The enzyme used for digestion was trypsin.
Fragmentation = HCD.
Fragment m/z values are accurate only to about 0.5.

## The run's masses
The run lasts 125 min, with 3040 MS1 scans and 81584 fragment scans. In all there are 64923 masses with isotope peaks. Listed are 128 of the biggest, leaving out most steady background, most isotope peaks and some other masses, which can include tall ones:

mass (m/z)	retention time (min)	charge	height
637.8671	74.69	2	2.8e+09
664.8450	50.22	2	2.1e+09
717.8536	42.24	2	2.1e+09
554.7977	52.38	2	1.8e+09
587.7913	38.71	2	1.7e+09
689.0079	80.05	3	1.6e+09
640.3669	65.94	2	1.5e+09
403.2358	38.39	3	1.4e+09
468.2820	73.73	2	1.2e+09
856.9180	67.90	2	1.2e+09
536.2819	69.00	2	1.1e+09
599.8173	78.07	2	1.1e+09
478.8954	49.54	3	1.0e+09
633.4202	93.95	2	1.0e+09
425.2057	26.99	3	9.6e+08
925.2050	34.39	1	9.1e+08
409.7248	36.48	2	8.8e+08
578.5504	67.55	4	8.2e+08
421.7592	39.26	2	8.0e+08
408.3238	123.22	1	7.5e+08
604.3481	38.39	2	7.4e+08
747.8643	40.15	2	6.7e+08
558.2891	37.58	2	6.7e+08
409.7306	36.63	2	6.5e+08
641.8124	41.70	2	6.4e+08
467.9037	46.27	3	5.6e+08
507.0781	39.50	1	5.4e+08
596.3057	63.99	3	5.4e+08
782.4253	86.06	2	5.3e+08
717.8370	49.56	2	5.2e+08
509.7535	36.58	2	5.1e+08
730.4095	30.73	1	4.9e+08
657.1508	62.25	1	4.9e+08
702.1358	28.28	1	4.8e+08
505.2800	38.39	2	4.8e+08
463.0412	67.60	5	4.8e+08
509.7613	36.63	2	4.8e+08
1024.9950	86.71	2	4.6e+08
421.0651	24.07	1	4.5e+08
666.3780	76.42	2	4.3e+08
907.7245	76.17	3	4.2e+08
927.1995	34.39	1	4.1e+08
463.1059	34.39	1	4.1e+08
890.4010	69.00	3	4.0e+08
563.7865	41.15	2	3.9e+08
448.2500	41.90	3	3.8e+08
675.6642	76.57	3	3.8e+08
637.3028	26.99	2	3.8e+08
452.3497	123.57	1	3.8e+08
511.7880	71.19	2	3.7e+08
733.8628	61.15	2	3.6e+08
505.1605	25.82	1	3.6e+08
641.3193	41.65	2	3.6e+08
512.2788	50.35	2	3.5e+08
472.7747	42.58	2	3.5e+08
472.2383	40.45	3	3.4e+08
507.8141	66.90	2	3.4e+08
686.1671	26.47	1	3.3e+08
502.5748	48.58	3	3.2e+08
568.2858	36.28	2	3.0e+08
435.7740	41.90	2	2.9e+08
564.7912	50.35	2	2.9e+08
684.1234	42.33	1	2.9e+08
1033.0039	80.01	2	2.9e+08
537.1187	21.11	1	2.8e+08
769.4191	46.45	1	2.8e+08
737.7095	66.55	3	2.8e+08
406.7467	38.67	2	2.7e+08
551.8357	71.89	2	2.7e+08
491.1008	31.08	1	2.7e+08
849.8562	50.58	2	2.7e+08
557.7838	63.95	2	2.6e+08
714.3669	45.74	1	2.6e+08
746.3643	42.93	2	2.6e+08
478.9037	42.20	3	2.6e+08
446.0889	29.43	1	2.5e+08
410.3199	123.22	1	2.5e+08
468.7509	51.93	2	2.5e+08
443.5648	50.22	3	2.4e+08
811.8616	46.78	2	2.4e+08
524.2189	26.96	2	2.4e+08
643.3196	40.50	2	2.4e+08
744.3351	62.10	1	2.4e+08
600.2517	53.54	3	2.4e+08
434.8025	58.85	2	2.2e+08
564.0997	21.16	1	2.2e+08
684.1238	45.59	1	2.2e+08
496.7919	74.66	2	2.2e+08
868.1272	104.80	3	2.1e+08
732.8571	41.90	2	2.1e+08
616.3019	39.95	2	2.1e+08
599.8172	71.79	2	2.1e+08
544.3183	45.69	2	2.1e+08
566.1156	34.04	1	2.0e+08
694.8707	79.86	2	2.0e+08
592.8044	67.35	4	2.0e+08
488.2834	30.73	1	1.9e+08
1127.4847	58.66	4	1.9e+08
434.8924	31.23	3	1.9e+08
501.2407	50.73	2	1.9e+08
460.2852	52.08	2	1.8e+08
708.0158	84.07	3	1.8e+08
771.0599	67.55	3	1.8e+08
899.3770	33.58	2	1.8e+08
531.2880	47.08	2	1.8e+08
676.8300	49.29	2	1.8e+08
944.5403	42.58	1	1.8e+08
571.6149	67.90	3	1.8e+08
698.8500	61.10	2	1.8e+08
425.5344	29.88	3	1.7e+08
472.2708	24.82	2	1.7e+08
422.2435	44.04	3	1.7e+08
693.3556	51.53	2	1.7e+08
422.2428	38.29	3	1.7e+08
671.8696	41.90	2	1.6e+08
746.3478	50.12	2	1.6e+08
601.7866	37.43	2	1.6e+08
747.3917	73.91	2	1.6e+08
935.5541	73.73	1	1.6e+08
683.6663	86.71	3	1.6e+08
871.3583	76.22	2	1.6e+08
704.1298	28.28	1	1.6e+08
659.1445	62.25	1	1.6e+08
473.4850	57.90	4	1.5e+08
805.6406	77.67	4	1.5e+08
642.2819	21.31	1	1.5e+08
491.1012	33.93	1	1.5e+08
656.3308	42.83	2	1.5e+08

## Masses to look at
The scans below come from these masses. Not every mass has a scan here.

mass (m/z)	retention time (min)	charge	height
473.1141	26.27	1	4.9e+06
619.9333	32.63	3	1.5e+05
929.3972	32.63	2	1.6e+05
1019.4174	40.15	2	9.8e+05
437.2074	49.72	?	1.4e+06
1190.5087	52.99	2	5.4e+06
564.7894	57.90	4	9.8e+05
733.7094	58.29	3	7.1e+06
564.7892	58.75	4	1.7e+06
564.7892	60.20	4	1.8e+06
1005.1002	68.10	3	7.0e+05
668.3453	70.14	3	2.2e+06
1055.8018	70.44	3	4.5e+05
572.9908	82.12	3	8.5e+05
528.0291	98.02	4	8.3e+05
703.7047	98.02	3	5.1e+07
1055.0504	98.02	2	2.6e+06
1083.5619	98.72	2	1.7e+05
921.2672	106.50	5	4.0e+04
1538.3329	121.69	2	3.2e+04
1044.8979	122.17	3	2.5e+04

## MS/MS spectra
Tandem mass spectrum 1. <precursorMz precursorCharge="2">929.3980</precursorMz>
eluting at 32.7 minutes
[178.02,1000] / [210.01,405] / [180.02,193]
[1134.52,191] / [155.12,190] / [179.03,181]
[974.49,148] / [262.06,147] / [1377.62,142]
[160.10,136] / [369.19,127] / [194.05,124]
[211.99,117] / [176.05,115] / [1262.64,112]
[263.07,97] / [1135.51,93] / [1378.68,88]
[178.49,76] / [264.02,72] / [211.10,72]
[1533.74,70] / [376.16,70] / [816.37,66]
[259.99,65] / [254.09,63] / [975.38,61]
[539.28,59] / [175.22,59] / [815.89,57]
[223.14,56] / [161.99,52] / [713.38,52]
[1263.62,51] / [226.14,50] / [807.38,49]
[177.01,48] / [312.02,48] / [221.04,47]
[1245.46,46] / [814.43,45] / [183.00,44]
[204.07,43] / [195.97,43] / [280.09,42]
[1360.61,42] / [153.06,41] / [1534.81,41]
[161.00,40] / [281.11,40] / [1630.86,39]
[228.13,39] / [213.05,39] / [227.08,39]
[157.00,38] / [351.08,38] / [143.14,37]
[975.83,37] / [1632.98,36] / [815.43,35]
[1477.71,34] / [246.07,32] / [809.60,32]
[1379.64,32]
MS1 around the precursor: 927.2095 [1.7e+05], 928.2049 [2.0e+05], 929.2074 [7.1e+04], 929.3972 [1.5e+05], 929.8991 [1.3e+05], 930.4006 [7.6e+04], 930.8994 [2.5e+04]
Top candidate: INPGVDQC(cam)C(cam)TSSYSNR, very strong, 99%
Peak labels:
- 1134.52: y9
- 974.49: y8
- 1377.62: y11
- 1262.64: y10
- 1135.51: y9 iso1
- 1378.68: y11 iso1
- 1533.74: y13
- 376.16: y3
- 975.38: y8 iso1
- 539.28: y4
- 175.22: y1
- 815.89: y14^2
- 713.38: y6
- 1263.62: y10 iso1
- 1245.46: y10-NH3
- 814.43: y7
- 1360.61: y11-NH3
- 1534.81: y13 iso1
- 1630.86: y14
- 228.13: b2

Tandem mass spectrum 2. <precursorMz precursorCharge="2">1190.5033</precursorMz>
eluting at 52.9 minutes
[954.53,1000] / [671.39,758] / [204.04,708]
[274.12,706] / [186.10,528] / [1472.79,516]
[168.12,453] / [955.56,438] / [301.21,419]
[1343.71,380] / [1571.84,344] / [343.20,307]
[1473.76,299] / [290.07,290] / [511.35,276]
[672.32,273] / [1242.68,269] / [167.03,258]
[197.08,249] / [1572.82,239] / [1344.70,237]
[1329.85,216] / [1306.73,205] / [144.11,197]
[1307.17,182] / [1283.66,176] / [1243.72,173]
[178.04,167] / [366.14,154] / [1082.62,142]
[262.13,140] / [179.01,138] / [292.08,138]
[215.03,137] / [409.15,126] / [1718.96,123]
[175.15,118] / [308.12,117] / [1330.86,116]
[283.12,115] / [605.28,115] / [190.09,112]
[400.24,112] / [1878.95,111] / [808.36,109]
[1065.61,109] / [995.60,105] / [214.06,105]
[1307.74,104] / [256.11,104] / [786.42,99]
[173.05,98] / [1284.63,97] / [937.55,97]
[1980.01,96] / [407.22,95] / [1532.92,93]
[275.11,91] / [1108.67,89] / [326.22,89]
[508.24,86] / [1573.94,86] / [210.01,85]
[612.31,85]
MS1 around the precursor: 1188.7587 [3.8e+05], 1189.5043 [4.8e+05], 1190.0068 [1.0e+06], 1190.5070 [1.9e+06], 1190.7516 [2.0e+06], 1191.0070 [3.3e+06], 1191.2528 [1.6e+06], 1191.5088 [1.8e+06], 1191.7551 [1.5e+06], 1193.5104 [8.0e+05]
Top candidate: DGQVTC(cam)FVETC(cam)QPADC(cam)PAPAR picked at isotope +1, moderate, 65%; else something unlisted, very weak, 35%
Peak labels:
- 954.53: y9
- 671.39: y6
- 1472.79: y13
- 955.56: y9 iso1
- 301.21: b3
- 1343.71: y12
- 1571.84: y14
- 343.20: y3
- 1473.76: y13 iso1
- 511.35: y5
- 672.32: y6 iso1
- 1242.68: y11
- 1572.82: y14 iso1
- 1344.70: y12 iso1
- 1243.72: y11 iso1
- 1082.62: y10
- 1718.96: y15
- 175.15: y1
- 283.12: b3-H2O
- 400.24: b4
- 1878.95: y16
- 808.36: b7
- 1065.61: y10-NH3
- 786.42: y7
- 173.05: b2
- 937.55: y9-NH3
- 1980.01: y17
- 326.22: y3-NH3

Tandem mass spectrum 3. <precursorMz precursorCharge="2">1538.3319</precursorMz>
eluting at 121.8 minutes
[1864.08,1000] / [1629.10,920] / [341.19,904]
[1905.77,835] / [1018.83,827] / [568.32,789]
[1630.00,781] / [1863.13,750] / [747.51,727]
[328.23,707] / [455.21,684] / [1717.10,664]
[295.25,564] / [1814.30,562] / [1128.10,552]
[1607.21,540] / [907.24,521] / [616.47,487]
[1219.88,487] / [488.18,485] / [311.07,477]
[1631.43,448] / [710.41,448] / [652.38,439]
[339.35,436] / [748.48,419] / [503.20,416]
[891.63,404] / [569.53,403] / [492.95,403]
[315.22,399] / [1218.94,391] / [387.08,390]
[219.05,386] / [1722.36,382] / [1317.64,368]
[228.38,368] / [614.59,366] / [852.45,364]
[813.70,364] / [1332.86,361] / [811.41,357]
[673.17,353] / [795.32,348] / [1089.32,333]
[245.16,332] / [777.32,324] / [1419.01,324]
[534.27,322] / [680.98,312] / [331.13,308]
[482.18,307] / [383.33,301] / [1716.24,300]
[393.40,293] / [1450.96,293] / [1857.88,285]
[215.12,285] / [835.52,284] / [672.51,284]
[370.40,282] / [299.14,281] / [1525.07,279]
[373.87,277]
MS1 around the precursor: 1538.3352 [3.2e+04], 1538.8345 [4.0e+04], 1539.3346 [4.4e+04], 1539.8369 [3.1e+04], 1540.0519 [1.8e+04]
Top candidate: TLAAAAPDQNIFFSPLSISLSLAMLSLGAR, strong, 90%
Peak labels:
- 1864.08: y18 iso1
- 1629.10: y16
- 1630.00: y16 iso1
- 1863.13: y18
- 747.51: y7
- 616.47: y6
- 339.35: b4-H2O
- 748.48: y7 iso1
- 1419.01: y14
- 1716.24: y17
- 1857.88: b18
- 215.12: b2

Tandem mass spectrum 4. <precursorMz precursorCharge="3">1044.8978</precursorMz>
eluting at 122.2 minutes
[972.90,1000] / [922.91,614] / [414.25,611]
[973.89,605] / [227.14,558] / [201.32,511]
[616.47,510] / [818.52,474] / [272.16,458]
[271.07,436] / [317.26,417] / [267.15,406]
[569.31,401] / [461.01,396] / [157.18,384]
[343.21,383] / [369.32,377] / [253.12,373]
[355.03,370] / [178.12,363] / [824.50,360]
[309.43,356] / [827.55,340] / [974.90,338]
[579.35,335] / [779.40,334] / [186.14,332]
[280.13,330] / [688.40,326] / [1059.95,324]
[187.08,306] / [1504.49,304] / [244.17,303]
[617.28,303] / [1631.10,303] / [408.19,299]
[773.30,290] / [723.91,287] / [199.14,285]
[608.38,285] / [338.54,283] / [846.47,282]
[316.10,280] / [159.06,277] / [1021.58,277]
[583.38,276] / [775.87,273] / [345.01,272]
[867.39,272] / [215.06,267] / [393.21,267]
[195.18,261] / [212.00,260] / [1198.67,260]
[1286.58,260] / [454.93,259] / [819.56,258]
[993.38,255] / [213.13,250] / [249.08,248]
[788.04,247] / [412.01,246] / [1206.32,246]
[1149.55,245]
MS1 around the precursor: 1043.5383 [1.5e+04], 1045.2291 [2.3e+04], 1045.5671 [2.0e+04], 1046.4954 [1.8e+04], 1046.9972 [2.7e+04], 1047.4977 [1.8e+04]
Top candidate: (cam)-TLAAAAPDQNIFFSPLSISLSLAMLSLGAR, weak, 40%; else something unlisted, weak, 60%
Peak labels:
- 414.25: b4
- 616.47: y6
- 818.52: y8
- 272.16: b2
- 157.18: y1-H2O
- 343.21: b3
- 244.17: a2
- 159.06: b1
- 819.56: y8 iso1

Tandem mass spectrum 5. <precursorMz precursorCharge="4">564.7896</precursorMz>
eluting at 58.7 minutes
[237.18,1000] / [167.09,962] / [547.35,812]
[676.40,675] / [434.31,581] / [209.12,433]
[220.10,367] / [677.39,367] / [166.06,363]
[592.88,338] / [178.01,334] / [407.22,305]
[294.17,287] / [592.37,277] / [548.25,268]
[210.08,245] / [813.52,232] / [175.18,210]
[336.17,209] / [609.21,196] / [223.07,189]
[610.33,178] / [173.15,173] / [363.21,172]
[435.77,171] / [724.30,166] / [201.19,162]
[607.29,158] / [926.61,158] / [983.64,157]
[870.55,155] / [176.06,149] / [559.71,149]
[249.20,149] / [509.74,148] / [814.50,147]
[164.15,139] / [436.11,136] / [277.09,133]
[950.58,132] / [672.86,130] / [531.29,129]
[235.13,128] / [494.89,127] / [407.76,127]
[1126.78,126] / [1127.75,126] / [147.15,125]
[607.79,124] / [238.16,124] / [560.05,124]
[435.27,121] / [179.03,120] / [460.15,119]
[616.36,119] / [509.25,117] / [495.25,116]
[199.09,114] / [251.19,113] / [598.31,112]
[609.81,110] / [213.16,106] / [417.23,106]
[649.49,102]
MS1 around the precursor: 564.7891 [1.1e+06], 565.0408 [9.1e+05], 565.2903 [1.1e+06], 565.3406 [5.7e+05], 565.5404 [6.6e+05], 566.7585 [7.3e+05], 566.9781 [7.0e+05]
Top candidate: VHVEDENH(cam)ISLLHELASTR, very weak, 35%; else VHVEDE(cam)NHISLLHELASTR, very weak, 10%; else VHVE(cam)DENHISLLHELASTR, very weak, 10%; else VHVED(cam)ENHISLLHELASTR, very weak, 5%; else something unlisted, weak, 40%
Peak labels for the leading candidate:
- 237.18: b2
- 547.35: y5
- 676.40: y6
- 434.31: y4
- 209.12: a2
- 677.39: y6 iso1
- 548.25: y5 iso1
- 813.52: y7
- 175.18: y1
- 336.17: b3
- 363.21: y3
- 926.61: y8
- 814.50: y7 iso1
- 1126.78: y10
- 435.27: y4 iso1
- 509.25: b8^2
- 598.31: y15^3
- 417.23: y4-NH3

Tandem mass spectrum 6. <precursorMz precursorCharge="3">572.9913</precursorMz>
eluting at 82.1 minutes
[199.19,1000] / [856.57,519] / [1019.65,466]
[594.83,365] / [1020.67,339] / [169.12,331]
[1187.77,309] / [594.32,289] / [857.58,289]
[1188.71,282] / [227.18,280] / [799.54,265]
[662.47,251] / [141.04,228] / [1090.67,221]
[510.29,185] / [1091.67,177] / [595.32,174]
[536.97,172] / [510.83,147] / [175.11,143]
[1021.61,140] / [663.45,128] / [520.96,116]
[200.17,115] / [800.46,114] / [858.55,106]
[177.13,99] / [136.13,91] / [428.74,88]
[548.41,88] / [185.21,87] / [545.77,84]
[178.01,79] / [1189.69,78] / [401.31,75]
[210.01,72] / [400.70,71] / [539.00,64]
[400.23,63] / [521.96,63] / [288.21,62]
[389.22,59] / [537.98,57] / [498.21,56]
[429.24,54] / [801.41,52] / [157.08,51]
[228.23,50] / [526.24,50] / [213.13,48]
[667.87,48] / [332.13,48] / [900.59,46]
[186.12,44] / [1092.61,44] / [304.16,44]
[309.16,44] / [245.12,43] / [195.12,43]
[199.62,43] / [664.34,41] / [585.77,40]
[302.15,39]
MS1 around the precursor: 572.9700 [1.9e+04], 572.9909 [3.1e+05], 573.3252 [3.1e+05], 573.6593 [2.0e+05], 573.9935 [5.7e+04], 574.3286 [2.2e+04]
Top candidate: LIVGFPAYGHNFILR, very strong, 99%
Peak labels:
- 199.19: a2
- 856.57: y7
- 1019.65: y8
- 1020.67: y8 iso1
- 1187.77: y10
- 594.32: y10^2
- 857.58: y7 iso1
- 1188.71: y10 iso1
- 227.18: b2
- 799.54: y6
- 662.47: y5
- 1090.67: y9
- 510.29: y8^2
- 1091.67: y9 iso1
- 175.11: y1
- 663.45: y5 iso1
- 800.46: y6 iso1
- 136.13: imm(Y)
- 428.74: y7^2
- 548.41: y4
- 545.77: y9^2
- 401.31: y3
- 400.23: y6^2
- 288.21: y2
- 667.87: y11^2
- 900.59: b9-H2O

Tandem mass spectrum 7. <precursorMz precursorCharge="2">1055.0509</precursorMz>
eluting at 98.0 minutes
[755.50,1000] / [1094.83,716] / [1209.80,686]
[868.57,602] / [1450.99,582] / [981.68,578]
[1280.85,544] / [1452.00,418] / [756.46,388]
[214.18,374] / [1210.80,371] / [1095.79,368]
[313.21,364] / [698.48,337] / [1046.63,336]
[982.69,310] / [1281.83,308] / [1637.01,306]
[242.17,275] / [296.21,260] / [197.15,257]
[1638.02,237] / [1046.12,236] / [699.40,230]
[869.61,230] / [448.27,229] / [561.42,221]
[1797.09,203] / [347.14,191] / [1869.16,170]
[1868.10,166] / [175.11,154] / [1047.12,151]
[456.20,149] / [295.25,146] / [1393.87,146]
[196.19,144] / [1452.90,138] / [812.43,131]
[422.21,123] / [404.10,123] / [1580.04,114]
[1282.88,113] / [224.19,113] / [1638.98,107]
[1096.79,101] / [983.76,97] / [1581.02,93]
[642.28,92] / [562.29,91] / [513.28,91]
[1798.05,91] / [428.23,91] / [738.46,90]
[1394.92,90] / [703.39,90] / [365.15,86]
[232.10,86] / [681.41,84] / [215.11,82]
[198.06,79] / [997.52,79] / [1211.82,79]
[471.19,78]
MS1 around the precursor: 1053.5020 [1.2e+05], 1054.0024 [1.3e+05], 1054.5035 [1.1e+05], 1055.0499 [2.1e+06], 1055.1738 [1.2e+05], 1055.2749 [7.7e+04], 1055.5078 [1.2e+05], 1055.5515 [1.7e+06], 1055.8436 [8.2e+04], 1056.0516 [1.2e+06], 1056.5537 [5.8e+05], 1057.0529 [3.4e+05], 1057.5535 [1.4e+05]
Top candidate: QLAC(cam)GEGLADLIIGHLC(cam)IR, very strong, 99%
Peak labels:
- 755.50: y6
- 1094.83: y9
- 1209.80: y10
- 868.57: y7
- 1450.99: y13
- 981.68: y8
- 1280.85: y11
- 1452.00: y13 iso1
- 756.46: y6 iso1
- 214.18: a2
- 1210.80: y10 iso1
- 1095.79: y9 iso1
- 313.21: b3
- 698.48: y5
- 982.69: y8 iso1
- 1281.83: y11 iso1
- 1637.01: y15
- 242.17: b2
- 296.21: b3-NH3
- 1638.02: y15 iso1
- 1046.12: parent-H2O^2
- 869.61: y7 iso1
- 448.27: y3
- 561.42: y4
- 1797.09: y16
- 1869.16: y17 iso1
- 1868.10: y17
- 175.11: y1
- 456.20: b4-NH3
- 295.25: b3-H2O
- 1393.87: y12
- 812.43: b8-NH3
- 1580.04: y14
- 224.19: b2-H2O
- 1581.02: y14 iso1
- 642.28: b6-NH3
- 562.29: y4 iso1
- 513.28: b5-NH3
- 1798.05: y16 iso1
- 738.46: y6-NH3
- 1394.92: y12 iso1
- 681.41: y5-NH3
- 997.52: b10-H2O

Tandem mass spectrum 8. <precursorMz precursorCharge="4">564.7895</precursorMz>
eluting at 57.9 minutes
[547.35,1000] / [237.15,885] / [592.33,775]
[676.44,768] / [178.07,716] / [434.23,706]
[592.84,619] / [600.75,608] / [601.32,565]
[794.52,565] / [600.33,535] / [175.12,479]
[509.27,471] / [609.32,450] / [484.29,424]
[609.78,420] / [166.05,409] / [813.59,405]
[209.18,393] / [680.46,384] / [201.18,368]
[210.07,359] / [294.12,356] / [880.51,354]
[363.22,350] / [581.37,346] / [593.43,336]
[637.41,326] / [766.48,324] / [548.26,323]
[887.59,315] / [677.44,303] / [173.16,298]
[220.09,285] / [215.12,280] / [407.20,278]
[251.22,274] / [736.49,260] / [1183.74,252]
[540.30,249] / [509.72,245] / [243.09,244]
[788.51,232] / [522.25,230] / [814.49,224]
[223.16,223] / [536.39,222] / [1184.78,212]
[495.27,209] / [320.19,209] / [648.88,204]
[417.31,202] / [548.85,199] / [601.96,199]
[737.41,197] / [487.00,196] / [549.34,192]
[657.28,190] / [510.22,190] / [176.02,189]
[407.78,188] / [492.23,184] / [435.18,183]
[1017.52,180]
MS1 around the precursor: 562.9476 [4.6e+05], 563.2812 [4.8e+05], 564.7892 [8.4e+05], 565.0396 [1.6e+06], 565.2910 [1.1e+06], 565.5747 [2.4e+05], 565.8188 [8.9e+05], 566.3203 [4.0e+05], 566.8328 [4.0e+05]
Top candidate: (cam)-VHVEDENHISLLHELASTR, very weak, 25%; else VHVE(cam)DENHISLLHELASTR, very weak, 20%; else VH(cam)VEDENHISLLHELASTR, very weak, 15%; else VHVED(cam)ENHISLLHELASTR, very weak, 5%; else something unlisted, very weak, 35%
Peak labels for the leading candidate:
- 547.35: y5
- 676.44: y6
- 434.23: y4
- 175.12: y1
- 509.27: b8^2
- 609.32: b10^2
- 813.59: y7
- 294.12: b2
- 880.51: b7
- 363.22: y3
- 637.41: b5
- 766.48: b6
- 548.26: y5 iso1
- 677.44: y6 iso1
- 522.25: b4
- 814.49: y7 iso1
- 417.31: y4-NH3
- 435.18: y4 iso1
- 1017.52: b8

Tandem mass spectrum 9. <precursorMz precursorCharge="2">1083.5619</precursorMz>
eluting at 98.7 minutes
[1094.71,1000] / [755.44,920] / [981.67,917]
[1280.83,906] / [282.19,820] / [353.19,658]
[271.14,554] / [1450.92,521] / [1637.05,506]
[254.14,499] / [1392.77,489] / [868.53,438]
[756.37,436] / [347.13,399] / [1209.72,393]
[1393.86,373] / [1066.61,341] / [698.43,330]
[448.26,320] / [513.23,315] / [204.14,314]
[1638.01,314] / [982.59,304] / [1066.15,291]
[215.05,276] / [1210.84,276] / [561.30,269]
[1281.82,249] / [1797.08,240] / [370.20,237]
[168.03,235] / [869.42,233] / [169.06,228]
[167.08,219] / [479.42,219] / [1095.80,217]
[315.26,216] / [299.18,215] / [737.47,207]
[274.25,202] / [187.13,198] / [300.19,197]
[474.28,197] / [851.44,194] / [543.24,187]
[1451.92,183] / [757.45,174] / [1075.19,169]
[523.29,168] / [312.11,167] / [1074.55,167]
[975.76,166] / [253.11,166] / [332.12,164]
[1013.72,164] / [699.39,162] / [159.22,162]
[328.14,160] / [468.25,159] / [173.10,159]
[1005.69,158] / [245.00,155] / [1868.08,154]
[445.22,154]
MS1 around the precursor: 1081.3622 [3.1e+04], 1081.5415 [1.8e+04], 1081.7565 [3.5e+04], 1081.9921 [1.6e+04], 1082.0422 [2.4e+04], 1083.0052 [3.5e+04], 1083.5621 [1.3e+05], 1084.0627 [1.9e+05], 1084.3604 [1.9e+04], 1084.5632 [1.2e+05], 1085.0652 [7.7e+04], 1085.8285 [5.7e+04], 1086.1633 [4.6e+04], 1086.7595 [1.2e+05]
Top candidate: no confident match

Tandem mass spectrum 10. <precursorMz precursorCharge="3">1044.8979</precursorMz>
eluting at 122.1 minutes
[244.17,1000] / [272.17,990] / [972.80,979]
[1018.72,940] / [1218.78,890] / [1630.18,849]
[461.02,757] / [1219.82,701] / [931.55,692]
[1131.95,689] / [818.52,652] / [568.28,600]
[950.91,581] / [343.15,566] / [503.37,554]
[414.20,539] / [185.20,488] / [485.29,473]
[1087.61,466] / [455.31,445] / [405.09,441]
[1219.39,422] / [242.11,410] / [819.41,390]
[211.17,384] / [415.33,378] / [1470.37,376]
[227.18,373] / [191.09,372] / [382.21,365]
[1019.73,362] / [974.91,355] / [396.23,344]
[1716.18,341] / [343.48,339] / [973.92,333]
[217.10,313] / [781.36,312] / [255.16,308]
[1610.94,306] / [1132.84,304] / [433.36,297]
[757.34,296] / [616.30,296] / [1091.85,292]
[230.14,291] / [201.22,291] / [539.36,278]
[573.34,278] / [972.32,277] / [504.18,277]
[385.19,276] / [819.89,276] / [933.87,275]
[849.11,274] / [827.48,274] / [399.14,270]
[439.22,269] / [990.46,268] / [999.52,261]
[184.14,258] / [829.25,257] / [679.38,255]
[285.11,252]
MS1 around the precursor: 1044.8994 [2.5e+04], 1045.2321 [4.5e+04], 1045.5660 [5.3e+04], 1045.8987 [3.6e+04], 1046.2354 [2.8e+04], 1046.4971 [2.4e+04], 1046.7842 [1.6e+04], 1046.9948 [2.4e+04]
Top candidate: (cam)-TLAAAAPDQNIFFSPLSISLSLAMLSLGAR, weak, 40%; else something unlisted, weak, 60%
Peak labels:
- 244.17: a2
- 272.17: b2
- 1018.72: y10
- 1218.78: y12
- 931.55: y9
- 818.52: y8
- 343.15: b3
- 503.37: y5
- 414.20: b4
- 485.29: b5
- 819.41: y8 iso1
- 1019.73: y10 iso1
- 396.23: b4-H2O
- 616.30: y6
- 539.36: b6-NH3
- 385.19: b8^2
- 849.11: b16-H2O^2
- 285.11: y3-H2O

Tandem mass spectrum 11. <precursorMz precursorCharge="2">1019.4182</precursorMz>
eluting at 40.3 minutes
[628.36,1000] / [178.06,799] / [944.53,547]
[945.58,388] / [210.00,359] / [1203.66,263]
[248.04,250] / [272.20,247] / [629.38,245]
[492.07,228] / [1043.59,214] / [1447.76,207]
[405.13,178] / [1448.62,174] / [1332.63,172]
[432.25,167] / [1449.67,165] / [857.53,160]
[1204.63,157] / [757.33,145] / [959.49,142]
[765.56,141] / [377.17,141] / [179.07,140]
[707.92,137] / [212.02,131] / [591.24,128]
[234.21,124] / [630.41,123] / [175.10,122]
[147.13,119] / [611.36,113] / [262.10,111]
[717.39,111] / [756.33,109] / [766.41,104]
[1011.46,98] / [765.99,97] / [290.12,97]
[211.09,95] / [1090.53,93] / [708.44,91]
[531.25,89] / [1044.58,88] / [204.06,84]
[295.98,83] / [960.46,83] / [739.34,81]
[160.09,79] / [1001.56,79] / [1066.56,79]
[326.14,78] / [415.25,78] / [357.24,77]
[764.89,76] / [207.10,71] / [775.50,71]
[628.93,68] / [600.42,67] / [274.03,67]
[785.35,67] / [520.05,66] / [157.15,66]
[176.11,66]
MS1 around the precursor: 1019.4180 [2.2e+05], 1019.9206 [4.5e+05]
Top candidate: SC(cam)EDVDEC(cam)VSTQPVC(cam)PR, very strong, 99%
Peak labels:
- 628.36: y5
- 944.53: y8
- 945.58: y8 iso1
- 1203.66: y10
- 248.04: b2
- 272.20: y2
- 492.07: b4
- 1043.59: y9
- 1447.76: y12
- 1448.62: y12 iso1
- 1332.63: y11
- 432.25: y3
- 857.53: y7
- 1204.63: y10 iso1
- 377.17: b3
- 591.24: b5
- 175.10: y1
- 611.36: y5-NH3
- 756.33: y6
- 531.25: y4
- 1044.58: y9 iso1
- 739.34: y6-NH3
- 1066.56: a9
- 415.25: y3-NH3
- 764.89: y13-H2O^2
- 157.15: y1-H2O

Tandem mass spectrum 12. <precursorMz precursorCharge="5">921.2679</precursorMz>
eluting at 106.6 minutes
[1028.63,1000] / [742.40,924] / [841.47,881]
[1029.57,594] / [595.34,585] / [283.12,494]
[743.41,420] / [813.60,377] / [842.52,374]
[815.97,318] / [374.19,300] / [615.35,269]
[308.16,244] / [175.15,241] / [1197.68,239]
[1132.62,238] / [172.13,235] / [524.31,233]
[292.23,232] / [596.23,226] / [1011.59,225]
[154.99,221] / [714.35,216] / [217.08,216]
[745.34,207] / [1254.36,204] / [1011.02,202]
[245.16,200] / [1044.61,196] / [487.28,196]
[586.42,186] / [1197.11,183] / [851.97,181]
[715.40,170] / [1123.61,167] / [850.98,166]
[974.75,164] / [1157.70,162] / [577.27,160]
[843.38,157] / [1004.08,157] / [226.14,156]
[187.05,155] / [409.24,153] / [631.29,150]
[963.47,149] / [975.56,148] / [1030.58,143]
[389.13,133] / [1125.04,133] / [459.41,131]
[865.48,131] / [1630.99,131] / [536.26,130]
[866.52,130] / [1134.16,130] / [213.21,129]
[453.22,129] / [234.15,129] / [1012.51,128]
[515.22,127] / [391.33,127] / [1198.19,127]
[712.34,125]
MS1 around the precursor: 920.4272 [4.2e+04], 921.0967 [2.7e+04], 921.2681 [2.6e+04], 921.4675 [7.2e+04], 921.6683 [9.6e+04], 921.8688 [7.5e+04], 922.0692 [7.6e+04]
Top candidate: (cam)-LHTDAFVPGQPFELQFLVLENEYQVFVNNKPIC(cam)QFAHR, very weak, 35%; else LH(cam)TDAFVPGQPFELQFLVLENEYQVFVNNKPIC(cam)QFAHR, very weak, 5%; else something unlisted, weak, 60%
Peak labels for the leading candidate:
- 1028.63: y8
- 742.40: b6
- 841.47: b7
- 1029.57: y8 iso1
- 595.34: b5
- 743.41: b6 iso1
- 842.52: b7 iso1
- 815.97: y13^2
- 308.16: b2
- 175.15: y1
- 1132.62: y18^2
- 524.31: b4
- 596.23: b5 iso1
- 714.35: a6
- 1011.02: y16^2
- 1197.11: y19^2
- 1123.61: b10
- 577.27: b5-H2O
- 409.24: b3
- 865.48: y14^2
- 1630.99: y13
- 391.33: b3-H2O

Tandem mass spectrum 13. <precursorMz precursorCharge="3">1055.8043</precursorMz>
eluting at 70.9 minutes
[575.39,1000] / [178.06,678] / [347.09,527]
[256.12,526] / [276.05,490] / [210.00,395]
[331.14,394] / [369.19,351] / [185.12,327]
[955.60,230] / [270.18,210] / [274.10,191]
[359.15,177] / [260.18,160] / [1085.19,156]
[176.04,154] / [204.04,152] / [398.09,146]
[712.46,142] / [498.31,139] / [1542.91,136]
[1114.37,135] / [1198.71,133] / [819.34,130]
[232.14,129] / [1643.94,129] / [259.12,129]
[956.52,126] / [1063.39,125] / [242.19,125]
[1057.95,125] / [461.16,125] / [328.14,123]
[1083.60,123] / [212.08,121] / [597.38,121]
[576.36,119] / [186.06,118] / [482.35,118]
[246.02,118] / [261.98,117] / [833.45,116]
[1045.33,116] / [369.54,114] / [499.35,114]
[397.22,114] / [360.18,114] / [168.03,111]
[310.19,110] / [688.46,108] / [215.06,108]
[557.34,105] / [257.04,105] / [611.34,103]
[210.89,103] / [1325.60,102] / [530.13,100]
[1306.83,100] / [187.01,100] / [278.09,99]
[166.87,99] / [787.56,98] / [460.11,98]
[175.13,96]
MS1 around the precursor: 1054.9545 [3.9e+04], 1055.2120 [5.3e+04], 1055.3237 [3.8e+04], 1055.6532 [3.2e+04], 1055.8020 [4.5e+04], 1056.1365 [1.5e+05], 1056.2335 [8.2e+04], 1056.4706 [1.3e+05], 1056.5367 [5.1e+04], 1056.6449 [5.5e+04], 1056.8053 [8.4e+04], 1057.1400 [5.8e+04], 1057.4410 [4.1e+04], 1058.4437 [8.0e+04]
Top candidate: DC(cam)ALDEDTC(cam)VVIMTETNN(deam)KGSVDVTSYK, strong, 85%; else DC(cam)ALDEDTC(cam)VVIMTETN(deam)NKGSVDVTSYK, very weak, 10%
Peak labels for the leading candidate:
- 575.39: b5
- 347.09: b3
- 276.05: b2
- 955.60: y9
- 712.46: y6
- 498.31: y4
- 1542.91: y14
- 1198.71: y11
- 819.34: b7
- 1643.94: y15
- 956.52: y9 iso1
- 1083.60: y10
- 597.38: y5
- 576.36: b5 iso1
- 397.22: y3
- 310.19: y2
- 557.34: b5-H2O

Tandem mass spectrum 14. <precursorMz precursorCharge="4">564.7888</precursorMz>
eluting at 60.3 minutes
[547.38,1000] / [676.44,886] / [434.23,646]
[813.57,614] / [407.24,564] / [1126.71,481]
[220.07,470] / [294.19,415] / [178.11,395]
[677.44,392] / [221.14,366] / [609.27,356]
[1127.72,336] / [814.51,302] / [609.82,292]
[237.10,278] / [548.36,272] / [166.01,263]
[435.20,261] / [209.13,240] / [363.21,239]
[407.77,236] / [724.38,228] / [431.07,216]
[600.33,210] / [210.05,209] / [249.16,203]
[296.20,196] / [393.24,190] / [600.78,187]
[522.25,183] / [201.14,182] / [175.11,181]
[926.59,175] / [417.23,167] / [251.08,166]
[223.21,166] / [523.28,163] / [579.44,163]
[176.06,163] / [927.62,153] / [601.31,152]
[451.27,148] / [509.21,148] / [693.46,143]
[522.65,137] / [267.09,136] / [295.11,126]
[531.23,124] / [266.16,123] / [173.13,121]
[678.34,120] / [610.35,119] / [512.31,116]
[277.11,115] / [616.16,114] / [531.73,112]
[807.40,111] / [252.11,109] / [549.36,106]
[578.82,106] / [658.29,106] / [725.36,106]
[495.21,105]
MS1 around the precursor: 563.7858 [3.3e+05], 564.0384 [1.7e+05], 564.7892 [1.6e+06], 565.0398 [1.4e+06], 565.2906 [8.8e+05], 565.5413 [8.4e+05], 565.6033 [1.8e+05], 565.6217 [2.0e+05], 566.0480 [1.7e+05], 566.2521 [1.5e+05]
Top candidate: VH(cam)VEDENHISLLHELASTR, very weak, 35%; else (cam)-VHVEDENHISLLHELASTR, very weak, 30%; else something unlisted, very weak, 35%
Peak labels for the leading candidate:
- 547.38: y5
- 676.44: y6
- 434.23: y4
- 813.57: y7
- 1126.71: y10
- 294.19: b2
- 677.44: y6 iso1
- 609.27: b10^2
- 1127.72: y10 iso1
- 814.51: y7 iso1
- 548.36: y5 iso1
- 435.20: y4 iso1
- 363.21: y3
- 600.33: b10-H2O^2
- 393.24: b3
- 522.25: b4
- 175.11: y1
- 926.59: y8
- 417.23: y4-NH3
- 509.21: b8^2
- 266.16: a2

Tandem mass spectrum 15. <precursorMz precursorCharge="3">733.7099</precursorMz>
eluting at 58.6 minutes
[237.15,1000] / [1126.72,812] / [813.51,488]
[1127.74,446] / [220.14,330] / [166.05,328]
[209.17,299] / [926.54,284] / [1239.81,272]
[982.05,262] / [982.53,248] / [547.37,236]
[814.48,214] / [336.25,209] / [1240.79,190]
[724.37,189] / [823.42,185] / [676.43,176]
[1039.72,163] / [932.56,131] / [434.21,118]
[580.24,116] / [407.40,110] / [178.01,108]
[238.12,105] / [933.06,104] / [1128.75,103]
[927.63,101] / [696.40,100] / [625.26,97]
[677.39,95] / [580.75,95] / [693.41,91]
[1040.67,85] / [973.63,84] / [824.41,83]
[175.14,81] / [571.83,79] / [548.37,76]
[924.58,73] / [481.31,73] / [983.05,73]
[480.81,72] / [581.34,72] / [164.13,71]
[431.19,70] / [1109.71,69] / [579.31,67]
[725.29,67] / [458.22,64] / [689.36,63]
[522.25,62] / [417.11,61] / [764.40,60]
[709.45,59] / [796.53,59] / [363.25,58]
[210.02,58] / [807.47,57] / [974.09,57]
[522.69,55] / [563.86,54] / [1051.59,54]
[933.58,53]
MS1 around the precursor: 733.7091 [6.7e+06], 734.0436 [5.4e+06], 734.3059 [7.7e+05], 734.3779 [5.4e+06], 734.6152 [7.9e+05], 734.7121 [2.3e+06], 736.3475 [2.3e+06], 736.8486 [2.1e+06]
Top candidate: VHVEDENHISLLHELASTR, very strong, 99%
Peak labels:
- 237.15: b2
- 1126.72: y10
- 813.51: y7
- 1127.74: y10 iso1
- 209.17: a2
- 926.54: y8
- 1239.81: y11
- 982.05: y17^2
- 547.37: y5
- 814.48: y7 iso1
- 336.25: b3
- 1240.79: y11 iso1
- 823.42: b7
- 676.43: y6
- 1039.72: y9
- 932.56: y16^2
- 434.21: y4
- 580.24: b5
- 407.40: y7^2
- 927.63: y8 iso1
- 677.39: y6 iso1
- 580.75: b10^2
- 1040.67: y9 iso1
- 824.41: b7 iso1
- 175.14: y1
- 571.83: b10-H2O^2
- 548.37: y5 iso1
- 480.81: b8^2
- 1109.71: y10-NH3
- 709.45: b6
- 796.53: y7-NH3
- 363.25: y3
- 563.86: y10^2

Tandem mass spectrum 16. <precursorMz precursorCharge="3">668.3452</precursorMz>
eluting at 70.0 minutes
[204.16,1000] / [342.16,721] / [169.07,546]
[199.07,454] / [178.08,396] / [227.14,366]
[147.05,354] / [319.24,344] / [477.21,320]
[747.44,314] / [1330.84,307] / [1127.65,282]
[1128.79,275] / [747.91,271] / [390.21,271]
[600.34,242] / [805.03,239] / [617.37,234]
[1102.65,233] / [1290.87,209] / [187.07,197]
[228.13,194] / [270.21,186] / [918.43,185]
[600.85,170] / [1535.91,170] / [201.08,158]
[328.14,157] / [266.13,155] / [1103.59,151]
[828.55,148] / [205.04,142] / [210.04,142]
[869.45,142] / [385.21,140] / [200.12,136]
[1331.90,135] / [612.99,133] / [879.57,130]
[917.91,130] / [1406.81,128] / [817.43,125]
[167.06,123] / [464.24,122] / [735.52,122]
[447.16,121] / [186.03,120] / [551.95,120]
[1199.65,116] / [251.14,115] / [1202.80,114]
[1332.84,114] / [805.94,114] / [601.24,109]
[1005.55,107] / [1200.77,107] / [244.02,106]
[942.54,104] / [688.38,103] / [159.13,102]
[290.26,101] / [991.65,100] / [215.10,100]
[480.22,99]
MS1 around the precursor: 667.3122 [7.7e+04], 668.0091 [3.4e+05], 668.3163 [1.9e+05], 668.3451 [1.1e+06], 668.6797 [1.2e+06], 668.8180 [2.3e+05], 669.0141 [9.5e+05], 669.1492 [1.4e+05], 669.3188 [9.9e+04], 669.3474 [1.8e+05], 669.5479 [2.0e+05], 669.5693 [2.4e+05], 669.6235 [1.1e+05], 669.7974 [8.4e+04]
Top candidate: PAPEDYPLFRTVNIADGK, very strong, 99%
Peak labels:
- 204.16: y2
- 169.07: b2
- 147.05: y1
- 319.24: y3
- 747.44: y13^2
- 1330.84: y12
- 390.21: y4
- 600.34: y6-NH3
- 805.03: y14^2
- 617.37: y6
- 918.43: y16^2
- 266.13: b3
- 869.45: y15^2
- 1331.90: y12 iso1
- 817.43: y8
- 551.95: y10-H2O^2

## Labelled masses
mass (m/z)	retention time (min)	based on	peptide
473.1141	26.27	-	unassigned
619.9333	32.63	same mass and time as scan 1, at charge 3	INPGVDQC(cam)C(cam)TSSYSNR
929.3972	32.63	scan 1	INPGVDQC(cam)C(cam)TSSYSNR
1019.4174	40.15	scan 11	SC(cam)EDVDEC(cam)VSTQPVC(cam)PR
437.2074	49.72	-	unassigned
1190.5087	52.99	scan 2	DGQVTC(cam)FVETC(cam)QPADC(cam)PAPAR picked at isotope +1 (uncertain)
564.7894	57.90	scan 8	(cam)-VHVEDENHISLLHELASTR (only a guess)
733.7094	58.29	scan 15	VHVEDENHISLLHELASTR
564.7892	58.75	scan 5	VHVEDENH(cam)ISLLHELASTR (only a guess)
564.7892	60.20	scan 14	VH(cam)VEDENHISLLHELASTR (only a guess)
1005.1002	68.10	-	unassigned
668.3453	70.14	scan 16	PAPEDYPLFRTVNIADGK
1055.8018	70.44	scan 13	DC(cam)ALDEDTC(cam)VVIMTETNN(deam)KGSVDVTSYK (site uncertain)
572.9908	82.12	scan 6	LIVGFPAYGHNFILR
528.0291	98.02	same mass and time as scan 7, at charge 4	QLAC(cam)GEGLADLIIGHLC(cam)IR
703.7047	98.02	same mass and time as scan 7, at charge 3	QLAC(cam)GEGLADLIIGHLC(cam)IR
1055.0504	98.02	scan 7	QLAC(cam)GEGLADLIIGHLC(cam)IR
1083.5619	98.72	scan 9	unassigned
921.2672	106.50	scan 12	(cam)-LHTDAFVPGQPFELQFLVLENEYQVFVNNKPIC(cam)QFAHR (only a guess)
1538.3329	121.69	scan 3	TLAAAAPDQNIFFSPLSISLSLAMLSLGAR
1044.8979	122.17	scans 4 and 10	(cam)-TLAAAAPDQNIFFSPLSISLSLAMLSLGAR (only a guess)